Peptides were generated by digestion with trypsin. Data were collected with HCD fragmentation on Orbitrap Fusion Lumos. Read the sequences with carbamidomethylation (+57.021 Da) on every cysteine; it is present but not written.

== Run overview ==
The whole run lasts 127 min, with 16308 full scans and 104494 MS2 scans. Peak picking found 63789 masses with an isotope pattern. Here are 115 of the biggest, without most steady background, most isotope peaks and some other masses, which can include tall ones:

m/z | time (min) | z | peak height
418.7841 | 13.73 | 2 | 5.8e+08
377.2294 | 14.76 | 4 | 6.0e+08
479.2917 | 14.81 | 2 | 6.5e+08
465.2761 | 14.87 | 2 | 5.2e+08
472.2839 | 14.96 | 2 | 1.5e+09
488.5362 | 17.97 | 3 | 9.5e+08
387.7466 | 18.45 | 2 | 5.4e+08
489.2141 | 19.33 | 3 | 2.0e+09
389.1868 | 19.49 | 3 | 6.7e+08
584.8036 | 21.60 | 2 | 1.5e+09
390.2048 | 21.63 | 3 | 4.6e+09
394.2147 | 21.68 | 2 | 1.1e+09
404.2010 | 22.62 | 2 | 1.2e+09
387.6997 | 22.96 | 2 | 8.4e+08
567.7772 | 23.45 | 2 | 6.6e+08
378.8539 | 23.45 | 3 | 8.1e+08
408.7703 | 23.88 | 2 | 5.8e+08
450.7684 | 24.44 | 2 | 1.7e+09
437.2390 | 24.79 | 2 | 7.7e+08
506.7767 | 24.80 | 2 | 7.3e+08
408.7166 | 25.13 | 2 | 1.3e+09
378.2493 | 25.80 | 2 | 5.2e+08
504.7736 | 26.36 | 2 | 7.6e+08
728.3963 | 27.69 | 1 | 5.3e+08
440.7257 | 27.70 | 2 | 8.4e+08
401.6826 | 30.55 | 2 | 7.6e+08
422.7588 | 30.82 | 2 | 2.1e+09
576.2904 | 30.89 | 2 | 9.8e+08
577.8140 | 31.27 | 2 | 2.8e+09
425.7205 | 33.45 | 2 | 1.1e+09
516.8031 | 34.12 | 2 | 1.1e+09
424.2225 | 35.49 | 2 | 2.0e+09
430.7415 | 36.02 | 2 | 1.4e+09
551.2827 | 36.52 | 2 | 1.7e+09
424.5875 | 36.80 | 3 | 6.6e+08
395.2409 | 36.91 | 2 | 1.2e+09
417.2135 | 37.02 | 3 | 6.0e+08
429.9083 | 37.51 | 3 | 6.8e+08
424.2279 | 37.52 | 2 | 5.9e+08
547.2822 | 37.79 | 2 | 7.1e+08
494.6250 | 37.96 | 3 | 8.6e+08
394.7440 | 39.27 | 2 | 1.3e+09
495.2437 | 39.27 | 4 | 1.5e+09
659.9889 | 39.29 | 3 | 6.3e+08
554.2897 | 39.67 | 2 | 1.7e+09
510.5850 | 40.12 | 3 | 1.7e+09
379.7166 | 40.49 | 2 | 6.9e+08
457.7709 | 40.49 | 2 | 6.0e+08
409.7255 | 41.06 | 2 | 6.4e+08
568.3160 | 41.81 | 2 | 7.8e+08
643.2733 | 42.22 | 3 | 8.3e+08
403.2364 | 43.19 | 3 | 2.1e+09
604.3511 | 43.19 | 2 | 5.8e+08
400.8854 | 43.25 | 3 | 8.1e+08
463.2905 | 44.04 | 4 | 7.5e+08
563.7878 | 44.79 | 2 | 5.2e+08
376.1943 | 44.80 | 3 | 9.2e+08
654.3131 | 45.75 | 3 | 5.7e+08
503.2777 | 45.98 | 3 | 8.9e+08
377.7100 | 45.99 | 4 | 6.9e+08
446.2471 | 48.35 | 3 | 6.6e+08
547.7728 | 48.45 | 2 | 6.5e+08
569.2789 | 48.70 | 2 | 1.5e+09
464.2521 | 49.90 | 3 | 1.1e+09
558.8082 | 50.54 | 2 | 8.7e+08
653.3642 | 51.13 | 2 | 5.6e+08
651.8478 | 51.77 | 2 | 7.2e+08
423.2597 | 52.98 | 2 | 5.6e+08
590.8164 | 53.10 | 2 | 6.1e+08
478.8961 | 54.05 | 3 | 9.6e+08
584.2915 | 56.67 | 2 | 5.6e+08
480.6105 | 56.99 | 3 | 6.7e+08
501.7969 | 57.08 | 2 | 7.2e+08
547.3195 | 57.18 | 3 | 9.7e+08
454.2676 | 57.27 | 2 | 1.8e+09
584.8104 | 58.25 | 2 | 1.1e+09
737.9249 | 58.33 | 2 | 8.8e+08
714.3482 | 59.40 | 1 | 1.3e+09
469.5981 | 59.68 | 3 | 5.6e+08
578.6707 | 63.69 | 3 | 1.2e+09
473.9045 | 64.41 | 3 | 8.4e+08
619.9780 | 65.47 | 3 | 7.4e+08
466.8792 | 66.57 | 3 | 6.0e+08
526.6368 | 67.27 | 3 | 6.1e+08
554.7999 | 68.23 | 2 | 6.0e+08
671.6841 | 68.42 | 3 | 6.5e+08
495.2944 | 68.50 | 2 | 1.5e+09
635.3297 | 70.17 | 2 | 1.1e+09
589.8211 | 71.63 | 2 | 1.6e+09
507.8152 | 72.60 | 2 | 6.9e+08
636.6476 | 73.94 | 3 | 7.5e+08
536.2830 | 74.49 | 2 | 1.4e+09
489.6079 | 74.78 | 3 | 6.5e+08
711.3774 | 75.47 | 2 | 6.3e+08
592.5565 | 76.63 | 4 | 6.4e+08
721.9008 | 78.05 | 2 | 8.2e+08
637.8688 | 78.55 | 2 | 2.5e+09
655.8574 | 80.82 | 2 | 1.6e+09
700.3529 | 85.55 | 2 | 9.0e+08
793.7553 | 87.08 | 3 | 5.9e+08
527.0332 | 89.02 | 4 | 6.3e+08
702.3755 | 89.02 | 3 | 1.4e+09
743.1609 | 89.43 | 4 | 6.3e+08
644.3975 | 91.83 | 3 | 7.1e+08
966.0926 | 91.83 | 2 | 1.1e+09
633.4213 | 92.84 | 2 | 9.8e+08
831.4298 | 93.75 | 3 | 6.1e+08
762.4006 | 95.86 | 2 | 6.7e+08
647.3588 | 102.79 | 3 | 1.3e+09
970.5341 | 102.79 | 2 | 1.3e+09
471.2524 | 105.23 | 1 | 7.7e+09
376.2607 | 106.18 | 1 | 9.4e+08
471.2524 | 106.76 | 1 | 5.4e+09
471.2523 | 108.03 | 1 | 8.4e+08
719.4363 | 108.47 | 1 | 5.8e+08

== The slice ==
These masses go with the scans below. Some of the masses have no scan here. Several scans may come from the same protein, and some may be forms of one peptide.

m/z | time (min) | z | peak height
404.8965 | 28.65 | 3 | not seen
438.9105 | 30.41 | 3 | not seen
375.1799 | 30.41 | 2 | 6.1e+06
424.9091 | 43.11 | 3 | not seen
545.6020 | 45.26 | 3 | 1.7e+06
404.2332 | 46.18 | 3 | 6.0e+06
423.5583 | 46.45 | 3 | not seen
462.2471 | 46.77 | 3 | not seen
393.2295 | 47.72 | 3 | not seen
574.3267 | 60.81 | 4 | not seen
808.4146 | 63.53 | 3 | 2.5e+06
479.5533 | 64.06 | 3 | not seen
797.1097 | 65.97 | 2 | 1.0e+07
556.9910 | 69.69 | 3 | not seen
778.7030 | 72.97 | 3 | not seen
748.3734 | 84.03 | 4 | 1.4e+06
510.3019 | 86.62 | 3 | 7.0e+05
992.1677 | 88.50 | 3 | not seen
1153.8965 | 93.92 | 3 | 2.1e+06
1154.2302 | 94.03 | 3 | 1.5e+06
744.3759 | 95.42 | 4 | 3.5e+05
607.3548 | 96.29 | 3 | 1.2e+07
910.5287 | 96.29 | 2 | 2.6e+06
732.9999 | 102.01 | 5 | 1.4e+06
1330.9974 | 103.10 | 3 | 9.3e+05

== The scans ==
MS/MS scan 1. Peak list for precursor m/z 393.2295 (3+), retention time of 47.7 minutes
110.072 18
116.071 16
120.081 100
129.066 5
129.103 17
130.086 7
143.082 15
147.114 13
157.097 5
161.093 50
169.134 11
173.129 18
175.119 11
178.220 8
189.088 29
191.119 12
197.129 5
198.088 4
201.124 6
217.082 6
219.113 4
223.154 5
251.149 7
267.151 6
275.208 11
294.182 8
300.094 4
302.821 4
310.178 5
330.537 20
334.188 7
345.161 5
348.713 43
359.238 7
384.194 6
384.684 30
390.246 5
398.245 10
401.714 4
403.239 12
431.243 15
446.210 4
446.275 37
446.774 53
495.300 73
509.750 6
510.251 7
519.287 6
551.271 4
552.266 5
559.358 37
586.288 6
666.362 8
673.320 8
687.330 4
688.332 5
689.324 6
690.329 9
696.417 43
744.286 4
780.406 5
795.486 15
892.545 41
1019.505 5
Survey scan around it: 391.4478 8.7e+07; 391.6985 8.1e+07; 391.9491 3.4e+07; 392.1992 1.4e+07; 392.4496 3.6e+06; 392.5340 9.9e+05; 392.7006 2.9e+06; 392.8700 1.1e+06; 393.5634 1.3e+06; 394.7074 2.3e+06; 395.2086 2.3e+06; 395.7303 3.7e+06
What each peak is: 175.12 -> y1 +R, 359.24 -> y3 +IA, 446.28 -> y4 +S, 559.36 -> y5 +L, 696.42 -> y6 +H, 348.71 -> y6^2, 795.49 -> y7 +V, 398.25 -> y7^2, 892.55 -> y8 +P, 446.77 -> y8^2, 495.30 -> y9^2 +P, 330.54 -> y9^3, 189.09 -> b2 +TS, 161.09 -> a2, 169.13 -> int PV-CO, 173.13 -> int LS-CO, 197.13 -> int PV, 201.12 -> int LS, 223.15 -> int HL-CO, 251.15 -> int HL, 294.18 -> int PPV, 334.19 -> int PVH, 431.24 -> int PPVH, 110.07 -> immonium H
Possible sequences:
1) TSPPVHLSIAR 0.99

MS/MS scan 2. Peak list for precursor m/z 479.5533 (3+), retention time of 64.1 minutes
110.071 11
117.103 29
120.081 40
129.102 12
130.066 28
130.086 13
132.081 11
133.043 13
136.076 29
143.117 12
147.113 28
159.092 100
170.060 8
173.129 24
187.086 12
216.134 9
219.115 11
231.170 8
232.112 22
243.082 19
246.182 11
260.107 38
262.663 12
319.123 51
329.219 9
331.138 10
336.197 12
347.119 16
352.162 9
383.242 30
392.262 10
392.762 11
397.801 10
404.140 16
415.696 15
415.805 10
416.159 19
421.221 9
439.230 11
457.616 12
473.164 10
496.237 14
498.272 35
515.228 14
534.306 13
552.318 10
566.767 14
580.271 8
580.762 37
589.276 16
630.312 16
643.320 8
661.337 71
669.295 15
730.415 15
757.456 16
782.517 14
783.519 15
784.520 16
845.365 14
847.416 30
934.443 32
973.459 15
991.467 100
What each peak is: 147.11 -> y1 +K, 246.18 -> y2 +V, 383.24 -> y3 +H, 498.27 -> y4 +D, 661.34 -> y5 +Y, 847.42 -> y6 +W, 934.44 -> y7 +S, 991.47 -> y8 +G, 496.24 -> y8^2, 589.28 -> y9^2 +W, 669.30 -> y10^2 +C, 260.11 -> b2 +VC, 129.10 -> y1-H2O, 130.09 -> y1-NH3, 643.32 -> y5-H2O, 415.70 -> y6-NH3^2, 973.46 -> y8-H2O, 580.27 -> y9-H2O^2, 580.76 -> y9-NH3^2, 232.11 -> a2, 319.12 -> int CW-CO, 347.12 -> int CW, 352.16 -> int DHV, 404.14 -> int CWG, 416.16 -> int YDH, 515.23 -> int YDHV, 110.07 -> immonium H, 133.04 -> immonium C(cam), 136.08 -> immonium Y, 159.09 -> immonium W
Possible sequences:
1) VCWGSWYDHVK 0.99

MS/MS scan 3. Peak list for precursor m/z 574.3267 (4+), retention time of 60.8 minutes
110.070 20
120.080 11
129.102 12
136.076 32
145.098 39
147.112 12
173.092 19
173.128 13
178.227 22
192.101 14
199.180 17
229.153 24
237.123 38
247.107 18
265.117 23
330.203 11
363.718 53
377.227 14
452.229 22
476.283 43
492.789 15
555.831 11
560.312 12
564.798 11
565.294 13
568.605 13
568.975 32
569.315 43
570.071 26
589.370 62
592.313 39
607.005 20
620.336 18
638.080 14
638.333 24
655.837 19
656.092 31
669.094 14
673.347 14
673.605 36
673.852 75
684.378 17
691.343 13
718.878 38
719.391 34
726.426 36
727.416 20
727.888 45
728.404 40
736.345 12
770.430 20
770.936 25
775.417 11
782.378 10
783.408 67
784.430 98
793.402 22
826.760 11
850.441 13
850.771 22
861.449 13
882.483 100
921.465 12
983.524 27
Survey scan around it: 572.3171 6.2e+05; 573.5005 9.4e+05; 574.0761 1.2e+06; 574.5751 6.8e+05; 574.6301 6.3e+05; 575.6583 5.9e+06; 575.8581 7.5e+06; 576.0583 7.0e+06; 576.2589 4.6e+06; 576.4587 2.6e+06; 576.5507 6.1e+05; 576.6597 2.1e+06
What each peak is: 476.28 -> y4, 589.37 -> y5 +L, 726.43 -> y6 +H, 363.72 -> y6^2, 555.83 -> y10^2, 727.42 -> b7, 592.31 -> b12^2, 684.38 -> b14^2 +IA, 727.89 -> b15^2 +S, 784.43 -> b16^2 +I, 568.98 -> b17^3 +H, 120.08 -> b2-NH3^2, 718.88 -> b15-H2O^2, 775.42 -> b16-H2O^2, 110.07 -> immonium H, 569.32 -> b17^3 iso1
Possible sequences:
1) RVTLAADRGGADIASIHLVTTR via the M+1 peak 0.90

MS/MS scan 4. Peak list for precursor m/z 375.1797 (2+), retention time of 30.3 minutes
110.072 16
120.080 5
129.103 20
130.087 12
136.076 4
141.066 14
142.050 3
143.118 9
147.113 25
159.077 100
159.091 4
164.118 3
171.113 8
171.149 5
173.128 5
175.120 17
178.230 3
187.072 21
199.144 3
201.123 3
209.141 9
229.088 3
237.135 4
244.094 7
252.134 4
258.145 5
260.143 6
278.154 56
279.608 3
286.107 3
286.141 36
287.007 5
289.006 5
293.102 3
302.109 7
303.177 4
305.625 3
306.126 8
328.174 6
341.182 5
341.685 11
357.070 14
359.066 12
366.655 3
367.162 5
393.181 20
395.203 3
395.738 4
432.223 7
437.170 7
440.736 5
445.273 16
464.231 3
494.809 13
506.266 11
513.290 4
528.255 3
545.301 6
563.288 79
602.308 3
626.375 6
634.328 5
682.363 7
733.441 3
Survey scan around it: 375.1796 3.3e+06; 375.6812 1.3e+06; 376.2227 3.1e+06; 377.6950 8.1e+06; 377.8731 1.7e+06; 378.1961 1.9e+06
What each peak is: 147.11 -> y1 +K, 278.15 -> y2 +M, 393.18 -> y3 +D, 506.27 -> y4 +L, 563.29 -> y5 +G, 634.33 -> y6 +A, 187.07 -> b2 +DA, 244.09 -> b3 +G, 129.10 -> y1-H2O, 130.09 -> y1-NH3, 260.14 -> y2-H2O, 159.08 -> a2, 143.12 -> int GL-CO, 171.11 -> int GL, 286.14 -> int GLD
Possible sequences:
1) DAGLDMK 0.99

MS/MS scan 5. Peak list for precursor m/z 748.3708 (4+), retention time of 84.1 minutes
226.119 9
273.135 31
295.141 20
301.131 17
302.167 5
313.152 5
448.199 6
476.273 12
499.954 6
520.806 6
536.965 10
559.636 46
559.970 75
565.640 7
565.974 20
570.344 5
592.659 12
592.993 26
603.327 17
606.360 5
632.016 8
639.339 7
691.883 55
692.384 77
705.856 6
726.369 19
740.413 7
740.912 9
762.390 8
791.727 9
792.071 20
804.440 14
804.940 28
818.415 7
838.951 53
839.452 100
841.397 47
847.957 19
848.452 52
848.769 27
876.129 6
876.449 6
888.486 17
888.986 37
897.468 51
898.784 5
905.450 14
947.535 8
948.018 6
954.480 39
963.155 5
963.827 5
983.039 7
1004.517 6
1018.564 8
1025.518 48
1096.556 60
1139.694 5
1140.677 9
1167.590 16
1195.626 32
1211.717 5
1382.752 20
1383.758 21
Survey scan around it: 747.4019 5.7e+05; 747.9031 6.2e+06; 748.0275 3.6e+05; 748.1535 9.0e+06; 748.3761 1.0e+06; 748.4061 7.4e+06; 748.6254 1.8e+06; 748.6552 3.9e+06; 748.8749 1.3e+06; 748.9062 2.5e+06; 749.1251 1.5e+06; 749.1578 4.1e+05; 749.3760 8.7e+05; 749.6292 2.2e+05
What each peak is: 603.33 -> y5, 302.17 -> y5^2, 818.42 -> y8 +GSA, 905.45 -> y9 +S, 1004.52 -> y10 +V, 1167.59 -> y11 +Y, 791.73 -> y23^3, 301.13 -> b2 +NW, 448.20 -> b3 +F, 273.14 -> a2
Possible sequences:
1) NWFGLPGRLDAAM[Oxidation]AGHIYVSGSAPSFPR 0.90
Looks chimeric with: ILQHVLQHAVAGDPQSVVAAIDSYSLEK, 4+, precursor 747.90. Ions: 476.27 -> y4, 639.34 -> y5, 726.37 -> y6, 841.40 -> y7, 954.48 -> y8, 1025.52 -> y9, 1096.56 -> y10, 1195.63 -> y11, 1382.75 -> b13

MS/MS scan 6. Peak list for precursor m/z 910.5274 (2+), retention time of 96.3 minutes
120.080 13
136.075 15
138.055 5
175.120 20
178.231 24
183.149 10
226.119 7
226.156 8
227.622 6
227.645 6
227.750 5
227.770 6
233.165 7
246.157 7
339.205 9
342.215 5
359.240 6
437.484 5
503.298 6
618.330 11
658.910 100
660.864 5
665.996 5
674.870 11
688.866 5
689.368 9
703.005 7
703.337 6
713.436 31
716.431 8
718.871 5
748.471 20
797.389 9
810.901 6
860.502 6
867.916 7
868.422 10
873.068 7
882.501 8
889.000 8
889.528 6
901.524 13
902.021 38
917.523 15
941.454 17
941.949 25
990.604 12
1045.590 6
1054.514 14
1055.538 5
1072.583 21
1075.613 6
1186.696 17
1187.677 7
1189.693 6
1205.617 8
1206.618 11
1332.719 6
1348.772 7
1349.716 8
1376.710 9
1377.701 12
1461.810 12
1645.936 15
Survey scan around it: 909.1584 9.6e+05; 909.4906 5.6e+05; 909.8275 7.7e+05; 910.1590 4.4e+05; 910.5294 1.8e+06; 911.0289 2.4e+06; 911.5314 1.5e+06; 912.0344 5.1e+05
What each peak is: 175.12 -> y1 +R, 246.16 -> y2 +A, 359.24 -> y3 +L, 748.47 -> y6 +YLL, 990.60 -> y8 +LE, 658.91 -> y11^2 +LGR, 716.43 -> y12^2 +D, 1072.58 -> b9, 618.33 -> b10^2 +Y, 674.87 -> b11^2 +L, 1461.81 -> b12 +L, 1645.94 -> b14 +LA, 342.22 -> y3-NH3, 860.50 -> y7-NH3, 1186.70 -> y10-NH3, 233.17 -> a2, 901.52 -> prec-H2O^2, 902.02 -> prec-NH3^2, 120.08 -> immonium F, 136.08 -> immonium Y
Possible sequences:
1) LFQDLGRLEYLLLAR 0.99

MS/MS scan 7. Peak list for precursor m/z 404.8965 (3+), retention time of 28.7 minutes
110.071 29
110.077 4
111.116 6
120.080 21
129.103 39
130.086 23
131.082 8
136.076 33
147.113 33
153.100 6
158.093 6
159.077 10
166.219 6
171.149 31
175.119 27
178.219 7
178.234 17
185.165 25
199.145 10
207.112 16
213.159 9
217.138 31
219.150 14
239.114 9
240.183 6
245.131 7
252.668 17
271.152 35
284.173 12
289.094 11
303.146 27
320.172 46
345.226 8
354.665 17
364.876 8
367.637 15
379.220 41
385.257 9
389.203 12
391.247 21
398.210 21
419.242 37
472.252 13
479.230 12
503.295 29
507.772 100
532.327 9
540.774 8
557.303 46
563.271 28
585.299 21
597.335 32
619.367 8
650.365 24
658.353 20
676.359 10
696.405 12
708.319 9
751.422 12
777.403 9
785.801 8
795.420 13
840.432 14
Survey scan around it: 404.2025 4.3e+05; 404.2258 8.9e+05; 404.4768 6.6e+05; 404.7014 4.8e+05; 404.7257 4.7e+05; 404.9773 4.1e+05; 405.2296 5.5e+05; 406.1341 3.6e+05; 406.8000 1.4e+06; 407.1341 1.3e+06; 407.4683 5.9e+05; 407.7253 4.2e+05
What each peak is: 175.12 -> y1 +R, 385.26 -> y3 +PL, 379.22 -> y6^2 +SRE, 472.25 -> y8^2 +AD, 507.77 -> y9^2 +A, 557.30 -> y10^2 +V, 199.15 -> b2 +VV, 158.09 -> y1-NH3, 171.15 -> a2
Possible sequences:
1) VVAADSREPLR 0.95

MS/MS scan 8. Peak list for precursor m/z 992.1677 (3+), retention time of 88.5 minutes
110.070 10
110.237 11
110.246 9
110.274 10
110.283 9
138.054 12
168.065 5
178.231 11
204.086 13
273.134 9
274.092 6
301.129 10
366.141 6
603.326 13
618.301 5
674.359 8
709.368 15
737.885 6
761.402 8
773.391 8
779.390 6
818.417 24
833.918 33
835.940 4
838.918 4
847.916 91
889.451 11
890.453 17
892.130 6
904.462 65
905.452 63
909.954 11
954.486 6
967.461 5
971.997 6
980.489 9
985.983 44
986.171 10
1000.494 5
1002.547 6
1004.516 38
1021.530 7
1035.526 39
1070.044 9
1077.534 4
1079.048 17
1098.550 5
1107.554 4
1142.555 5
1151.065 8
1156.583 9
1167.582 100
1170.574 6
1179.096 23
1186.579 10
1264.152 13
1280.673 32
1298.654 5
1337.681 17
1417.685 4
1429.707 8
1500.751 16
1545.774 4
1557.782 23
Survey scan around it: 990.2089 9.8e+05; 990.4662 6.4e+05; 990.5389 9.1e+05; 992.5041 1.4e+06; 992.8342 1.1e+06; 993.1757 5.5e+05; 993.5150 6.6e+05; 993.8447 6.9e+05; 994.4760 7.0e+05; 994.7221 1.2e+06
Against scan 5, this peptide measures about 15.97 Da lighter. Recurring here: scan 5's b2, y5, y8, y9, y10 and y11.
What each peak is: 603.33 -> y5, 674.36 -> y6 +A, 761.40 -> y7 +S, 818.42 -> y8 +G, 905.45 -> y9 +S, 1004.52 -> y10 +V, 1167.58 -> y11 +Y, 1280.67 -> y12 +I, 709.37 -> y13^2 +H, 737.89 -> y14^2 +G, 1545.77 -> y15 +A, 773.39 -> y15^2, 838.92 -> y16^2 +M, 909.95 -> y18^2 +AA, 967.46 -> y19^2 +D, 1179.10 -> y23^2, 1264.15 -> y25^2 +GL, 1337.68 -> y26^2 +F, 892.13 -> y26^3, 301.13 -> b2 +NW, 618.30 -> b5 +FGL, 1156.58 -> b10, 1298.65 -> b12 +AA, 1429.71 -> b13 +M, 1500.75 -> b14 +A, 1557.78 -> b15 +G, 779.39 -> b15^2, 847.92 -> b16^2 +H, 904.46 -> b17^2 +I, 985.98 -> b18^2 +Y, 1035.53 -> b19^2 +V, 1079.05 -> b20^2 +S, 1107.55 -> b21^2 +G, 1151.07 -> b22^2 +S, 1186.58 -> b23^2 +A, 1170.57 -> y23-NH3^2, 1070.04 -> b20-H2O^2, 1098.55 -> b21-H2O^2, 1142.56 -> b22-NH3^2, 273.13 -> a2, 986.17 -> prec-H2O^3, 110.07 -> immonium H
Possible sequences:
1) NWFGLPGRLDAAMAGHIYVSGSAPSFPR 0.99

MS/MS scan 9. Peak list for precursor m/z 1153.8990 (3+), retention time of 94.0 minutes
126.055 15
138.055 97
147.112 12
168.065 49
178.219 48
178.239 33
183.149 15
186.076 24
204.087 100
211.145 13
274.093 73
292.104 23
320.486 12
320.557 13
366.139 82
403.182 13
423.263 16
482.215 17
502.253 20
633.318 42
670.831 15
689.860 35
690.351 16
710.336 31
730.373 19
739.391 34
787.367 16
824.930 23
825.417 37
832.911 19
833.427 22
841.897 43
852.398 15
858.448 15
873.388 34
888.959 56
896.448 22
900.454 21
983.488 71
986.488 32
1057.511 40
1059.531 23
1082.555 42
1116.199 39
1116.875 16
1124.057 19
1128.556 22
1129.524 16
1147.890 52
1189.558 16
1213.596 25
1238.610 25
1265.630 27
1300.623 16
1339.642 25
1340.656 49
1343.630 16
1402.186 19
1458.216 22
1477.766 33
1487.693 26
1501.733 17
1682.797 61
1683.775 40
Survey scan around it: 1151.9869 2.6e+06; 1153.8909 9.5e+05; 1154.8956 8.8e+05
What each peak is: 147.11 -> y1 +K, 423.26 -> y3 +YL, 825.42 -> y6 +SEW, 896.45 -> y7 +A, 983.49 -> y8 +S, 1082.56 -> y9 +V, 1213.60 -> y10 +M, 1682.80 -> y14, 841.90 -> y14^2, 211.15 -> b2 +LP, 787.37 -> b7, 900.45 -> b8 +I, 1128.56 -> b10 +ID, 1265.63 -> b11 +H, 633.32 -> b11^2, 689.86 -> b12^2 +I, 1477.77 -> b13 +V, 739.39 -> b13^2, 824.93 -> b15^2 +GN, 888.96 -> b16^2 +Q, 1238.61 -> b22^2, 730.37 -> b13-H2O^2, 986.49 -> b18-NH3^2, 183.15 -> a2, 1147.89 -> prec-NH3^3
Possible sequences:
1) LPSCSLEIIDHIVGNQPDQEMVSASEWYLK via the M+1 peak 0.80
2) LPSCSLEIIDHIVGNQ[Deamidated]PDQEMVSASEWYLK 0.10
3) LPSCSLEIIDHIVGNQPDQ[Deamidated]EMVSASEWYLK 0.05
The extra dalton could be deamidation or an isotope peak.

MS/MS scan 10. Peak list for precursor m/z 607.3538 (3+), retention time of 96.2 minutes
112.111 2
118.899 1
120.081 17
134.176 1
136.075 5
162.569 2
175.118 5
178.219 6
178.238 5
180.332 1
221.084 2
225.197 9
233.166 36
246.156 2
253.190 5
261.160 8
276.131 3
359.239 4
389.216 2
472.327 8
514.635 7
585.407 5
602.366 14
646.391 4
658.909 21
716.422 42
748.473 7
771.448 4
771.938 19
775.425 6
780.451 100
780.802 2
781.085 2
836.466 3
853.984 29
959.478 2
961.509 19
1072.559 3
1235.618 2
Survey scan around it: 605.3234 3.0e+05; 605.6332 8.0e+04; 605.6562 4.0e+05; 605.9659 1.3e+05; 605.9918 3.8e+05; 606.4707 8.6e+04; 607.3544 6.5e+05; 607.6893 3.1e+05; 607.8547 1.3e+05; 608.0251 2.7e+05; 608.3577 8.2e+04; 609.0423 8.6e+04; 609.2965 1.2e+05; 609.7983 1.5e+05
Same neutral mass as scan 6, at another charge and at about the same time. Shared peaks include that scan's y1, y2, y3, y6, y11^2 and y12^2.
What each peak is: 175.12 -> y1 +R, 246.16 -> y2 +A, 359.24 -> y3 +L, 472.33 -> y4 +L, 585.41 -> y5 +L, 748.47 -> y6 +Y, 602.37 -> y10^2, 658.91 -> y11^2 +L, 716.42 -> y12^2 +D, 780.45 -> y13^2 +Q, 853.98 -> y14^2 +F, 261.16 -> b2 +LF, 389.22 -> b3 +Q, 771.45 -> y13-H2O^2, 771.94 -> y13-NH3^2, 233.17 -> a2, 120.08 -> immonium F, 136.08 -> immonium Y
Possible sequences:
1) LFQDLGRLEYLLLAR 0.99

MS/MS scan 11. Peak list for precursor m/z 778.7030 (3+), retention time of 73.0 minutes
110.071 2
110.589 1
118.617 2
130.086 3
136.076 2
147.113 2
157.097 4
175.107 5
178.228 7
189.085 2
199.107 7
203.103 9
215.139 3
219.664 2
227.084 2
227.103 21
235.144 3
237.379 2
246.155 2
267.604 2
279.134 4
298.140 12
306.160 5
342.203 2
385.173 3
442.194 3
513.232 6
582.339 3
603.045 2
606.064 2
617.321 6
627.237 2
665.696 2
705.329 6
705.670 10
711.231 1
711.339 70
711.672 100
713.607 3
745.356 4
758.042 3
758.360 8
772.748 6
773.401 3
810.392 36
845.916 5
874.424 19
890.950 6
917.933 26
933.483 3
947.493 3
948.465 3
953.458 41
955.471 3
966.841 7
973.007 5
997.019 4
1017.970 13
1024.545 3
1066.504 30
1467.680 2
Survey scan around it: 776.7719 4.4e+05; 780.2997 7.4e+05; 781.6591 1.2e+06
What each peak is: 306.16 -> y2 +MR, 617.32 -> y10^2, 810.39 -> y14^2, 845.92 -> y15^2 +A, 874.42 -> y16^2 +G, 917.93 -> y17^2 +S, 953.46 -> y18^2 +A, 1017.97 -> y19^2 +E, 1066.50 -> y20^2 +P, 711.34 -> y20^3, 203.10 -> b2 +TT, 175.11 -> a2, 298.14 -> int PEA, 385.17 -> int PEAS, 442.19 -> int PEASG, 513.23 -> int PEASGA, 711.67 -> y20^3 iso1
Possible sequences:
1) TTPEASGAPSSDAISRLEEEMR 0.90

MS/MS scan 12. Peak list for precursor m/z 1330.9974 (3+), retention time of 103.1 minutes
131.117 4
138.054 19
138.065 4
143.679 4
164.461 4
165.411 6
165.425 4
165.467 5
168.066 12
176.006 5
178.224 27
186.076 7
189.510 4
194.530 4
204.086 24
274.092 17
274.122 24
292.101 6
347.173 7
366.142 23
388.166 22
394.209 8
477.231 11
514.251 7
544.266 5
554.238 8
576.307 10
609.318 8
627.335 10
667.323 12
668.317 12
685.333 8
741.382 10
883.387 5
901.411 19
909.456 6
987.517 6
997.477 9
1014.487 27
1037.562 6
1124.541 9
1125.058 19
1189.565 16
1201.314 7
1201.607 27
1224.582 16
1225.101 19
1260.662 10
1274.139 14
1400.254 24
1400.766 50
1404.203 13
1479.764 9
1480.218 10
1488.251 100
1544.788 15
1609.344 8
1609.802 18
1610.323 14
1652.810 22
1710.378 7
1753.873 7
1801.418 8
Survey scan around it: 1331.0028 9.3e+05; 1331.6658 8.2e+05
What each peak is: 477.23 -> y4, 576.31 -> y5 +V, 1124.54 -> y22^2, 1224.58 -> y24^2 +AE, 1274.14 -> y25^2 +V, 1404.20 -> y27^2 +FL, 1488.25 -> y29^2 +PA, 1544.79 -> y30^2 +L, 1652.81 -> y32^2 +SE, 1801.42 -> y35^2 +PSL, 274.12 -> b2 +LC, 388.17 -> b3 +N, 685.33 -> b6 +PSL, 901.41 -> b8 +SE, 1014.49 -> b9 +L, 554.24 -> b5-H2O, 667.32 -> b6-H2O, 668.32 -> b6-NH3, 883.39 -> b8-H2O, 997.48 -> b9-NH3, 514.25 -> int PSLSE, 627.34 -> int PSLSEL
Possible sequences:
1) LCNPSLSELPAFLVAEGGLNSGFMIAHCTAAALVSENK via the M+2 peak 0.90

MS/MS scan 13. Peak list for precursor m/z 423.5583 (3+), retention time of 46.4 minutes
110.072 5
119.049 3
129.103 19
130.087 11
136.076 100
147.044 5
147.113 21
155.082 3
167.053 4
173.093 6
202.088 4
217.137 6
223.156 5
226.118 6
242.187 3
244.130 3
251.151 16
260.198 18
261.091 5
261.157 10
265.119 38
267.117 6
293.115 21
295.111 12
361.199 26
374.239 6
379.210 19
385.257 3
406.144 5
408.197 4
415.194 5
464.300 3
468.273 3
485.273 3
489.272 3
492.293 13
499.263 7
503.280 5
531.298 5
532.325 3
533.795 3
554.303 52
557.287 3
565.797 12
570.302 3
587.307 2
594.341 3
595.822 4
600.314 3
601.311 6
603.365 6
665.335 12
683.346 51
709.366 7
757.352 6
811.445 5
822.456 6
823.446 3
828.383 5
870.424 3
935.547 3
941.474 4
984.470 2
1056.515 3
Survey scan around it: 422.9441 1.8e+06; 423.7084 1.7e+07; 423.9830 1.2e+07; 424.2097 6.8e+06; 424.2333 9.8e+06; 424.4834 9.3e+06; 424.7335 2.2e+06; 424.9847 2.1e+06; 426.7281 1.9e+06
What each peak is: 147.11 -> y1 +K, 594.34 -> y4 +QYR, 709.37 -> y5 +D, 822.46 -> y6 +L, 935.55 -> y7 +L, 468.27 -> y7^2, 533.80 -> y8^2 +M, 129.10 -> y1-H2O, 130.09 -> y1-NH3, 173.09 -> a2, 136.08 -> immonium Y
Possible sequences:
1) AEMLLDQYRK via the M+2 peak 0.85

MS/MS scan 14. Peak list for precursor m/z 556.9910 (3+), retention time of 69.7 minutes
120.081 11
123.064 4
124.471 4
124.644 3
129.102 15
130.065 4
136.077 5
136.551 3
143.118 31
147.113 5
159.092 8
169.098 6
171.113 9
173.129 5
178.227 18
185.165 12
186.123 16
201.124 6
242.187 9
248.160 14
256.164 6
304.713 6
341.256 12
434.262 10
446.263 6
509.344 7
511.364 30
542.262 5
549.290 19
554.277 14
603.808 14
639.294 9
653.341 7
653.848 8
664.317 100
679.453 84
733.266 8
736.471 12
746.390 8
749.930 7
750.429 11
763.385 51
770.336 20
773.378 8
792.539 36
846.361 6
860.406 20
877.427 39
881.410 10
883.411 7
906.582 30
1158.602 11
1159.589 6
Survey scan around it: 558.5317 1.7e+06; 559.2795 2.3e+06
What each peak is: 147.11 -> y1 +K, 248.16 -> y2 +T, 434.26 -> y4 +SV, 549.29 -> y5 +D, 664.32 -> y6 +N[Deamidated], 763.39 -> y7 +V, 877.43 -> y8 +N, 1158.60 -> y11 +PAI, 749.93 -> y14^2 +LKV, 171.11 -> b2 +GI, 511.36 -> b5 +LKV, 304.71 -> b6^2 +P, 679.45 -> b7 +A, 792.54 -> b8 +I, 906.58 -> b9 +N, 129.10 -> y1-H2O, 860.41 -> y8-NH3, 143.12 -> a2, 169.10 -> int PA, 173.13 -> int VT-CO, 201.12 -> int VT, 242.19 -> int LK, 341.26 -> int LKV, 750.43 -> y14^2 iso1
Possible sequences:
1) GILKVPAINVN[Deamidated]DSVTK 0.99
Protein: Adenosylhomocysteinase (Ahcy, P50247)

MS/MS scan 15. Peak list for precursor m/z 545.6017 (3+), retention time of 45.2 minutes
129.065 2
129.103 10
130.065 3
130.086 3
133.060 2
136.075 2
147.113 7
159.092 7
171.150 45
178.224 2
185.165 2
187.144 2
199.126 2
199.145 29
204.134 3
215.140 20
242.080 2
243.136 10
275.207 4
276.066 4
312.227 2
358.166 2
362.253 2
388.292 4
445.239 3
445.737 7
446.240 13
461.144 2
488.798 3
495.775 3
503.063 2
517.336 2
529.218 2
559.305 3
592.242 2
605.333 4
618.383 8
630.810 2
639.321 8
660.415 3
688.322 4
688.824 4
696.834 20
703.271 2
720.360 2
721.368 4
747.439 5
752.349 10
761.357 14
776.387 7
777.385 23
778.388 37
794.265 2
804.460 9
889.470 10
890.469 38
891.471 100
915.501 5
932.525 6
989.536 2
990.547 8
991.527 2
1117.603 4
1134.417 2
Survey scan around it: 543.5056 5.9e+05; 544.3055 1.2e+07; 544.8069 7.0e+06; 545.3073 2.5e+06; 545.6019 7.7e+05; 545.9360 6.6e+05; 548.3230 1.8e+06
What each peak is: 147.11 -> y1 +K, 275.21 -> y2 +K, 388.29 -> y3 +L, 517.34 -> y4 +E, 618.38 -> y5 +T, 804.46 -> y6 +W, 932.53 -> y7 +Q, 1117.60 -> y9 +GQ, 559.31 -> y9^2, 639.32 -> y10^2 +C, 696.83 -> y11^2 +D, 761.36 -> y12^2 +E, 243.14 -> b2 +LE, 358.17 -> b3 +D, 703.27 -> b6 +CGQ, 129.10 -> y1-H2O, 130.09 -> y1-NH3, 915.50 -> y7-NH3, 630.81 -> y10-NH3^2, 688.32 -> y11-NH3^2, 752.35 -> y12-H2O^2, 215.14 -> a2, 461.14 -> int DCGQ, 159.09 -> immonium W, 688.82 -> y11-NH3^2 iso1
Possible sequences:
1) LEDCGQQWTELKK 0.99

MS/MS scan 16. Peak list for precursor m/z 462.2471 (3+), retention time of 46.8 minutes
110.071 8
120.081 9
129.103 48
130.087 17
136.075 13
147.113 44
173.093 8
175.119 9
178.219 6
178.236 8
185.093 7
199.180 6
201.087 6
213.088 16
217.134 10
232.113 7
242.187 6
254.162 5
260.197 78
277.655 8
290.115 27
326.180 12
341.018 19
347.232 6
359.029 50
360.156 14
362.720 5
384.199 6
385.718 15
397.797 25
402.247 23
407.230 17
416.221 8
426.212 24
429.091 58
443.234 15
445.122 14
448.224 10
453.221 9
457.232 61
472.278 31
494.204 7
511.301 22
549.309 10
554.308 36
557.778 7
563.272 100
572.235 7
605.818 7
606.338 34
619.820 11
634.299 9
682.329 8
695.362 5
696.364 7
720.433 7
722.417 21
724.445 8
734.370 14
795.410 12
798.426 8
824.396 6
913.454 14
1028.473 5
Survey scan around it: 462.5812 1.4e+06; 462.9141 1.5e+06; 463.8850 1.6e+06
What each peak is: 147.11 -> y1 +K, 260.20 -> y2 +L, 472.28 -> y4 +PD, 734.37 -> y6 +FD, 416.22 -> y7^2 +P, 254.16 -> b2 +PR, 426.21 -> b4 +GD, 554.31 -> b5 +K, 277.66 -> b5^2, 326.18 -> b6^2 +P, 798.43 -> b7 +F, 913.45 -> b8 +D, 457.23 -> b8^2, 563.27 -> b10^2 +PD, 619.82 -> b11^2 +L, 129.10 -> y1-H2O, 130.09 -> y1-NH3, 242.19 -> y2-H2O, 557.78 -> y10-NH3^2, 448.22 -> b8-H2O^2, 185.09 -> int DP-CO, 213.09 -> int DP, 360.16 -> int PFD, 572.24 -> int PFDPD, 120.08 -> immonium F
Possible sequences:
1) PRGDKPFDPDLK 0.99

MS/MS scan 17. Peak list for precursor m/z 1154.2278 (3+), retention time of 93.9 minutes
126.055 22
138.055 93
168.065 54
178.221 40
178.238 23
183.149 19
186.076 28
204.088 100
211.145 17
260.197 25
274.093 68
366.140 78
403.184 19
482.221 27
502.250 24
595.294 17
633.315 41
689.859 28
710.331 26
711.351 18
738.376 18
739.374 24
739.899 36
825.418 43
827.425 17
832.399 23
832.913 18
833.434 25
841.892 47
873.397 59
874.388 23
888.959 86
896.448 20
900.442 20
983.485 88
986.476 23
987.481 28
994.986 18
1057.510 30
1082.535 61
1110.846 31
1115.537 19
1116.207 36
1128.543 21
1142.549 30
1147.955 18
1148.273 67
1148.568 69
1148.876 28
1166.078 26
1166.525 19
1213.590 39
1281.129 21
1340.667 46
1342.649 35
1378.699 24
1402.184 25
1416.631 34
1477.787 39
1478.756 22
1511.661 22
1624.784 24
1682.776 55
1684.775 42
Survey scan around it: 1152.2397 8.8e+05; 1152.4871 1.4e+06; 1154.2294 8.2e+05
What each peak is: 260.20 -> y2 +LK, 738.38 -> y5 +EWY, 825.42 -> y6 +S, 896.45 -> y7 +A, 983.49 -> y8 +S, 1082.54 -> y9 +V, 1213.59 -> y10 +M, 1342.65 -> y11 +E, 1682.78 -> y14 +PDQ, 841.89 -> y14^2, 1166.08 -> y20^2, 1624.78 -> y28^2, 211.15 -> b2 +LP, 900.44 -> b8, 1128.54 -> b10 +ID, 633.32 -> b11^2 +H, 1378.70 -> b12 +I, 689.86 -> b12^2, 1477.79 -> b13 +V, 888.96 -> b16^2 +GNQ, 994.99 -> b18^2 +PD, 986.48 -> b18-NH3^2, 183.15 -> a2, 739.37 -> y5 iso1
Possible sequences:
1) LPSCSLEIIDHIVGNQPDQEMVSASEWYLK via the M+2 peak 0.95

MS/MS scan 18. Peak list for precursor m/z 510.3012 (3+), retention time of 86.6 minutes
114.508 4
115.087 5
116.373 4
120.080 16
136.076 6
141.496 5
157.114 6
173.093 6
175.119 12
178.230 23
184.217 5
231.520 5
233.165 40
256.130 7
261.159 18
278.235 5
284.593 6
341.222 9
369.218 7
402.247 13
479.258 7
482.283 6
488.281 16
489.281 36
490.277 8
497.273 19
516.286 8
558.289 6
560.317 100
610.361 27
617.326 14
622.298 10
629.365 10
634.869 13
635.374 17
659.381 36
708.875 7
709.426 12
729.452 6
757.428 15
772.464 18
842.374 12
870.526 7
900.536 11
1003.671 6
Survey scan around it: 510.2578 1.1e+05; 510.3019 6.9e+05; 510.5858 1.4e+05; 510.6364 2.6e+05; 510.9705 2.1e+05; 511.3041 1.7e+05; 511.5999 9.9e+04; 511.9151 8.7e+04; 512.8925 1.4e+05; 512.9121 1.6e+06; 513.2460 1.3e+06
What each peak is: 175.12 -> y1 +R, 402.25 -> y4 +GAV, 489.28 -> y5 +S, 560.32 -> y6 +A, 659.38 -> y7 +V, 772.46 -> y8 +L, 900.54 -> y9 +Q, 634.87 -> y13^2, 261.16 -> b2 +IF, 516.29 -> b5 +PSA, 629.37 -> b6 +L, 757.43 -> b7 +Q, 233.17 -> a2, 256.13 -> int PSA, 497.27 -> int PSALQ, 610.36 -> int PSALQL, 120.08 -> immonium F, 635.37 -> y13^2 iso1
Possible sequences:
1) IFPSALQLVASGAVR 0.99

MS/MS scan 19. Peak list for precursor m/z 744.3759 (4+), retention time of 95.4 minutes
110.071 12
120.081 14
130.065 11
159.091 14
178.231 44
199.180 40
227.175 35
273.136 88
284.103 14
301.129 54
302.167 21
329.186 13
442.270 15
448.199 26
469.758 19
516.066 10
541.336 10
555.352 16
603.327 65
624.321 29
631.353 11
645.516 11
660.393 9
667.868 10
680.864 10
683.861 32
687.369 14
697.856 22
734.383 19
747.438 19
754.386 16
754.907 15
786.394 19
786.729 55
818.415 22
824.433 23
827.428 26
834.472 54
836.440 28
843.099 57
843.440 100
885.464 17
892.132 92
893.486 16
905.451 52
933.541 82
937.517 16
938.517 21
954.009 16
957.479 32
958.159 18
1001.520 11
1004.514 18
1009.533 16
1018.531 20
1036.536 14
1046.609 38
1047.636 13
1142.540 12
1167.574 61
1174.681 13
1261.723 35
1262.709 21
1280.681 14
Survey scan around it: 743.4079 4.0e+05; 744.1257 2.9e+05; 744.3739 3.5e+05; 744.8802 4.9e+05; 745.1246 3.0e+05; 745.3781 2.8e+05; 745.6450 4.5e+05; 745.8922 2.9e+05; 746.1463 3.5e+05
The same neutral mass as scan 8, in a different charge state, but 7 min later. Recurring here: scan 8's b2, y5, y8, y9, y10, y11, y12 and y26^3.
What each peak is: 603.33 -> y5, 302.17 -> y5^2, 818.42 -> y8 +GSA, 905.45 -> y9 +S, 1004.51 -> y10 +V, 1167.57 -> y11 +Y, 1280.68 -> y12 +I, 786.39 -> y23^3, 843.10 -> y25^3 +GL, 892.13 -> y26^3 +F, 301.13 -> b2 +NW, 448.20 -> b3 +F, 284.10 -> b2-NH3, 1142.54 -> b22-NH3^2, 273.14 -> a2, 110.07 -> immonium H, 120.08 -> immonium F, 159.09 -> immonium W, 843.44 -> y25^3 iso1
Possible sequences:
1) NWFGLPGRLDAAMAGHIYVSGSAPSFPR 0.90

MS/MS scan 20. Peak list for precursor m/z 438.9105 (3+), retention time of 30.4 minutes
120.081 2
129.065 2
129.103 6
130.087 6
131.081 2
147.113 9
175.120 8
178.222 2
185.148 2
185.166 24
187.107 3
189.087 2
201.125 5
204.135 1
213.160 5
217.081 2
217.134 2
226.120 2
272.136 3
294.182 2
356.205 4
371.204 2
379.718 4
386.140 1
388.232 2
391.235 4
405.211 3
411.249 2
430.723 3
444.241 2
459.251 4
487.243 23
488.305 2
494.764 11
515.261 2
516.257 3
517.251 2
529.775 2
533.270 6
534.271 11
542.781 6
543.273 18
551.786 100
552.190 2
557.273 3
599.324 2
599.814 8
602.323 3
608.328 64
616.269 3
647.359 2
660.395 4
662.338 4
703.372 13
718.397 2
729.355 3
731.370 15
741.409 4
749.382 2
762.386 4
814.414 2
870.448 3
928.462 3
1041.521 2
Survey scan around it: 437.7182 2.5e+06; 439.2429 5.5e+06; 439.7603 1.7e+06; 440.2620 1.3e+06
What each peak is: 175.12 -> y1 +R, 388.23 -> y3 +VN, 602.32 -> y5 +DV, 379.72 -> y6^2 +R, 444.24 -> y7^2 +E, 494.76 -> y8^2 +T, 551.79 -> y9^2 +N, 608.33 -> y10^2 +L, 213.16 -> b2 +VL, 272.14 -> y2-NH3, 371.20 -> y3-NH3, 741.41 -> y6-NH3, 870.45 -> y7-NH3, 542.78 -> y9-H2O^2, 543.27 -> y9-NH3^2, 599.32 -> y10-H2O^2, 599.81 -> y10-NH3^2, 185.17 -> a2
Possible sequences:
1) VLNTERDVVNR 0.99
Looks chimeric with: RQAMPFK, 2+, precursor 439.24. Ions: 147.11 -> y1, 294.18 -> y2, 356.21 -> b3, 391.24 -> y3, 487.24 -> b4, 731.37 -> b6

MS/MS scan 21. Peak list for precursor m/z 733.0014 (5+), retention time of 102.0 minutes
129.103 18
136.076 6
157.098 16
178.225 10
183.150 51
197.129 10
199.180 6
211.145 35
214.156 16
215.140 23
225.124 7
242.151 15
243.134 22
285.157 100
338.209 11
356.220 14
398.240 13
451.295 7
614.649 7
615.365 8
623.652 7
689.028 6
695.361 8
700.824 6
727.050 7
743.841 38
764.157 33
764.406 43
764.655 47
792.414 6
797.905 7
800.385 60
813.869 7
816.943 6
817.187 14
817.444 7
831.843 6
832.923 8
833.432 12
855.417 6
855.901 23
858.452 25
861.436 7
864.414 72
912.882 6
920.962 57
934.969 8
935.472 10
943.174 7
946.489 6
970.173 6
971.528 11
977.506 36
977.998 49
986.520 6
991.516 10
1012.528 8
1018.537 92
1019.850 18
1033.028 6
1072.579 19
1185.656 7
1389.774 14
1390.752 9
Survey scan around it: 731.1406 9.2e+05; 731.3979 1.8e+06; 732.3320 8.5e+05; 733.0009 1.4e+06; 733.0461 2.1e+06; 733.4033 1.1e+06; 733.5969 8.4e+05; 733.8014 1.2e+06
What each peak is: 615.37 -> y5, 858.45 -> y8 +GAD, 971.53 -> y9 +I, 1072.58 -> y10 +T, 1185.66 -> y11 +L, 1389.77 -> y13 +GF, 943.17 -> y26^3, 1018.54 -> y28^3 +PE, 157.10 -> b2 +GV, 285.16 -> b3 +Q, 398.24 -> b4 +I, 817.44 -> b8-NH3, 816.94 -> b15-H2O^2, 129.10 -> a2, 242.15 -> int IGA
Possible sequences:
1) GVQIPLPEGIDFVREVVTNHAGFLTIGADLHFAK 0.90

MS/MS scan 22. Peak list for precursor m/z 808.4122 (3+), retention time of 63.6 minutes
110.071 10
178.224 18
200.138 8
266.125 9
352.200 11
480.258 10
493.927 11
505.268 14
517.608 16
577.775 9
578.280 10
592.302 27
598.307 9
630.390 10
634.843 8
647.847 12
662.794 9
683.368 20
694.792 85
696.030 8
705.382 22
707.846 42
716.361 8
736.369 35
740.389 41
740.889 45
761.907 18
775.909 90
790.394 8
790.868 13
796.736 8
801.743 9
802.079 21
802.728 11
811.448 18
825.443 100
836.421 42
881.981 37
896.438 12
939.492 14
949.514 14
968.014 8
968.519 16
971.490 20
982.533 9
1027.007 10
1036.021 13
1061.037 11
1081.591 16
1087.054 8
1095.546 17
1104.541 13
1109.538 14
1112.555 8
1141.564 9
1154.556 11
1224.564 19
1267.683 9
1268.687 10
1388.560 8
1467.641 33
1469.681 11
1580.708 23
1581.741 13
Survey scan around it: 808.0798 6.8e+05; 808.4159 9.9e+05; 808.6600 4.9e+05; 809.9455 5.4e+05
What each peak is: 630.39 -> y5, 1081.59 -> y9, 1267.68 -> y10 +W, 971.49 -> y15^2, 736.37 -> y17^3 +HQ, 352.20 -> b3 +TIH, 480.26 -> b4 +Q, 1154.56 -> b9, 577.78 -> b9^2, 896.44 -> b14^2, 1027.01 -> y16-NH3^2, 1095.55 -> y17-NH3^2, 801.74 -> prec-H2O^3, 802.08 -> prec-NH3^3, 110.07 -> immonium H, 578.28 -> b9^2 iso1, 1268.69 -> y10 iso1
Possible sequences:
1) TIHQHTCLYWNSHLLLQEK via the M+2 peak 0.40

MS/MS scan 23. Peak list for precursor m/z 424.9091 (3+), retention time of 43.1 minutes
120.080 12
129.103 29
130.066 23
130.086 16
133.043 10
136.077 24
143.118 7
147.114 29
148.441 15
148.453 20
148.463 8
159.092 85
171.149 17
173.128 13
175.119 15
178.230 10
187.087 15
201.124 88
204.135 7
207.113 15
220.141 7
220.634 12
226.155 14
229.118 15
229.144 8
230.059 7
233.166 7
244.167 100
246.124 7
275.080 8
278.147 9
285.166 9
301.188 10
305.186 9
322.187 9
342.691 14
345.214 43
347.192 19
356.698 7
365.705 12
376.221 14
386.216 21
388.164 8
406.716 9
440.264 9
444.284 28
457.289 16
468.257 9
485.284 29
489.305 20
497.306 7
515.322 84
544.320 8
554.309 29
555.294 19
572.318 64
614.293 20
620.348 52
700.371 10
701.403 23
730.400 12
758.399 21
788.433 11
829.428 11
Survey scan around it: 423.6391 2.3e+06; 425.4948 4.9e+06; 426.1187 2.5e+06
What each peak is: 147.11 -> y1 +K, 244.17 -> y2 +P, 345.21 -> y3 +T, 444.28 -> y4 +V, 515.32 -> y5 +A, 701.40 -> y6 +W, 788.43 -> y7 +S, 285.17 -> b2 +QR, 386.22 -> b3 +T, 485.28 -> b4 +V, 572.32 -> b5 +S, 758.40 -> b6 +W, 829.43 -> b7 +A, 129.10 -> y1-H2O, 130.09 -> y1-NH3, 226.16 -> y2-H2O, 497.31 -> y5-H2O, 342.69 -> y6-NH3^2, 468.26 -> b4-NH3, 554.31 -> b5-H2O, 555.29 -> b5-NH3, 278.15 -> b5-NH3^2, 457.29 -> a4, 544.32 -> a5, 730.40 -> a6, 173.13 -> int TV-CO, 201.12 -> int TV, 159.09 -> immonium W
Possible sequences:
1) QRTVSWAVTPK 0.99

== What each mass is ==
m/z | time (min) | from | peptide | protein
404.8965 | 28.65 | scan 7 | VVAADSREPLR | -
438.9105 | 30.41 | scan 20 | VLNTERDVVNR | -
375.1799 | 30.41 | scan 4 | DAGLDMK | -
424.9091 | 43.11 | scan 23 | QRTVSWAVTPK | -
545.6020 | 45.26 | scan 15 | LEDCGQQWTELKK | -
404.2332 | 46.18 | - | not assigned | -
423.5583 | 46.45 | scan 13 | AEMLLDQYRK via the M+2 peak | -
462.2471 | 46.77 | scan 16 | PRGDKPFDPDLK | -
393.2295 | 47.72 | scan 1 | TSPPVHLSIAR | -
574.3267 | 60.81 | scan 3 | RVTLAADRGGADIASIHLVTTR via the M+1 peak | -
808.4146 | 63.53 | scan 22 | TIHQHTCLYWNSHLLLQEK via the M+2 peak (only a guess) | -
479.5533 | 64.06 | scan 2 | VCWGSWYDHVK | -
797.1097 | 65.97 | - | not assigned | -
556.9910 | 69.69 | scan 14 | GILKVPAINVN[Deamidated]DSVTK | Ahcy
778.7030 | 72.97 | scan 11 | TTPEASGAPSSDAISRLEEEMR | -
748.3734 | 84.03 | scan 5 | NWFGLPGRLDAAM[Oxidation]AGHIYVSGSAPSFPR | -
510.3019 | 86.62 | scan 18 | IFPSALQLVASGAVR | -
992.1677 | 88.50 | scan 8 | NWFGLPGRLDAAMAGHIYVSGSAPSFPR | -
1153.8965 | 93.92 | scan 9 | LPSCSLEIIDHIVGNQPDQEMVSASEWYLK via the M+1 peak (uncertain) | -
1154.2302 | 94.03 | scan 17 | LPSCSLEIIDHIVGNQPDQEMVSASEWYLK via the M+2 peak | -
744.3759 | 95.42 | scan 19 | NWFGLPGRLDAAMAGHIYVSGSAPSFPR | -
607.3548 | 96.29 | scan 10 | LFQDLGRLEYLLLAR | -
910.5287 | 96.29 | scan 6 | LFQDLGRLEYLLLAR | -
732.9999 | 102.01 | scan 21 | GVQIPLPEGIDFVREVVTNHAGFLTIGADLHFAK | -
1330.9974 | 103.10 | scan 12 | LCNPSLSELPAFLVAEGGLNSGFMIAHCTAAALVSENK via the M+2 peak | -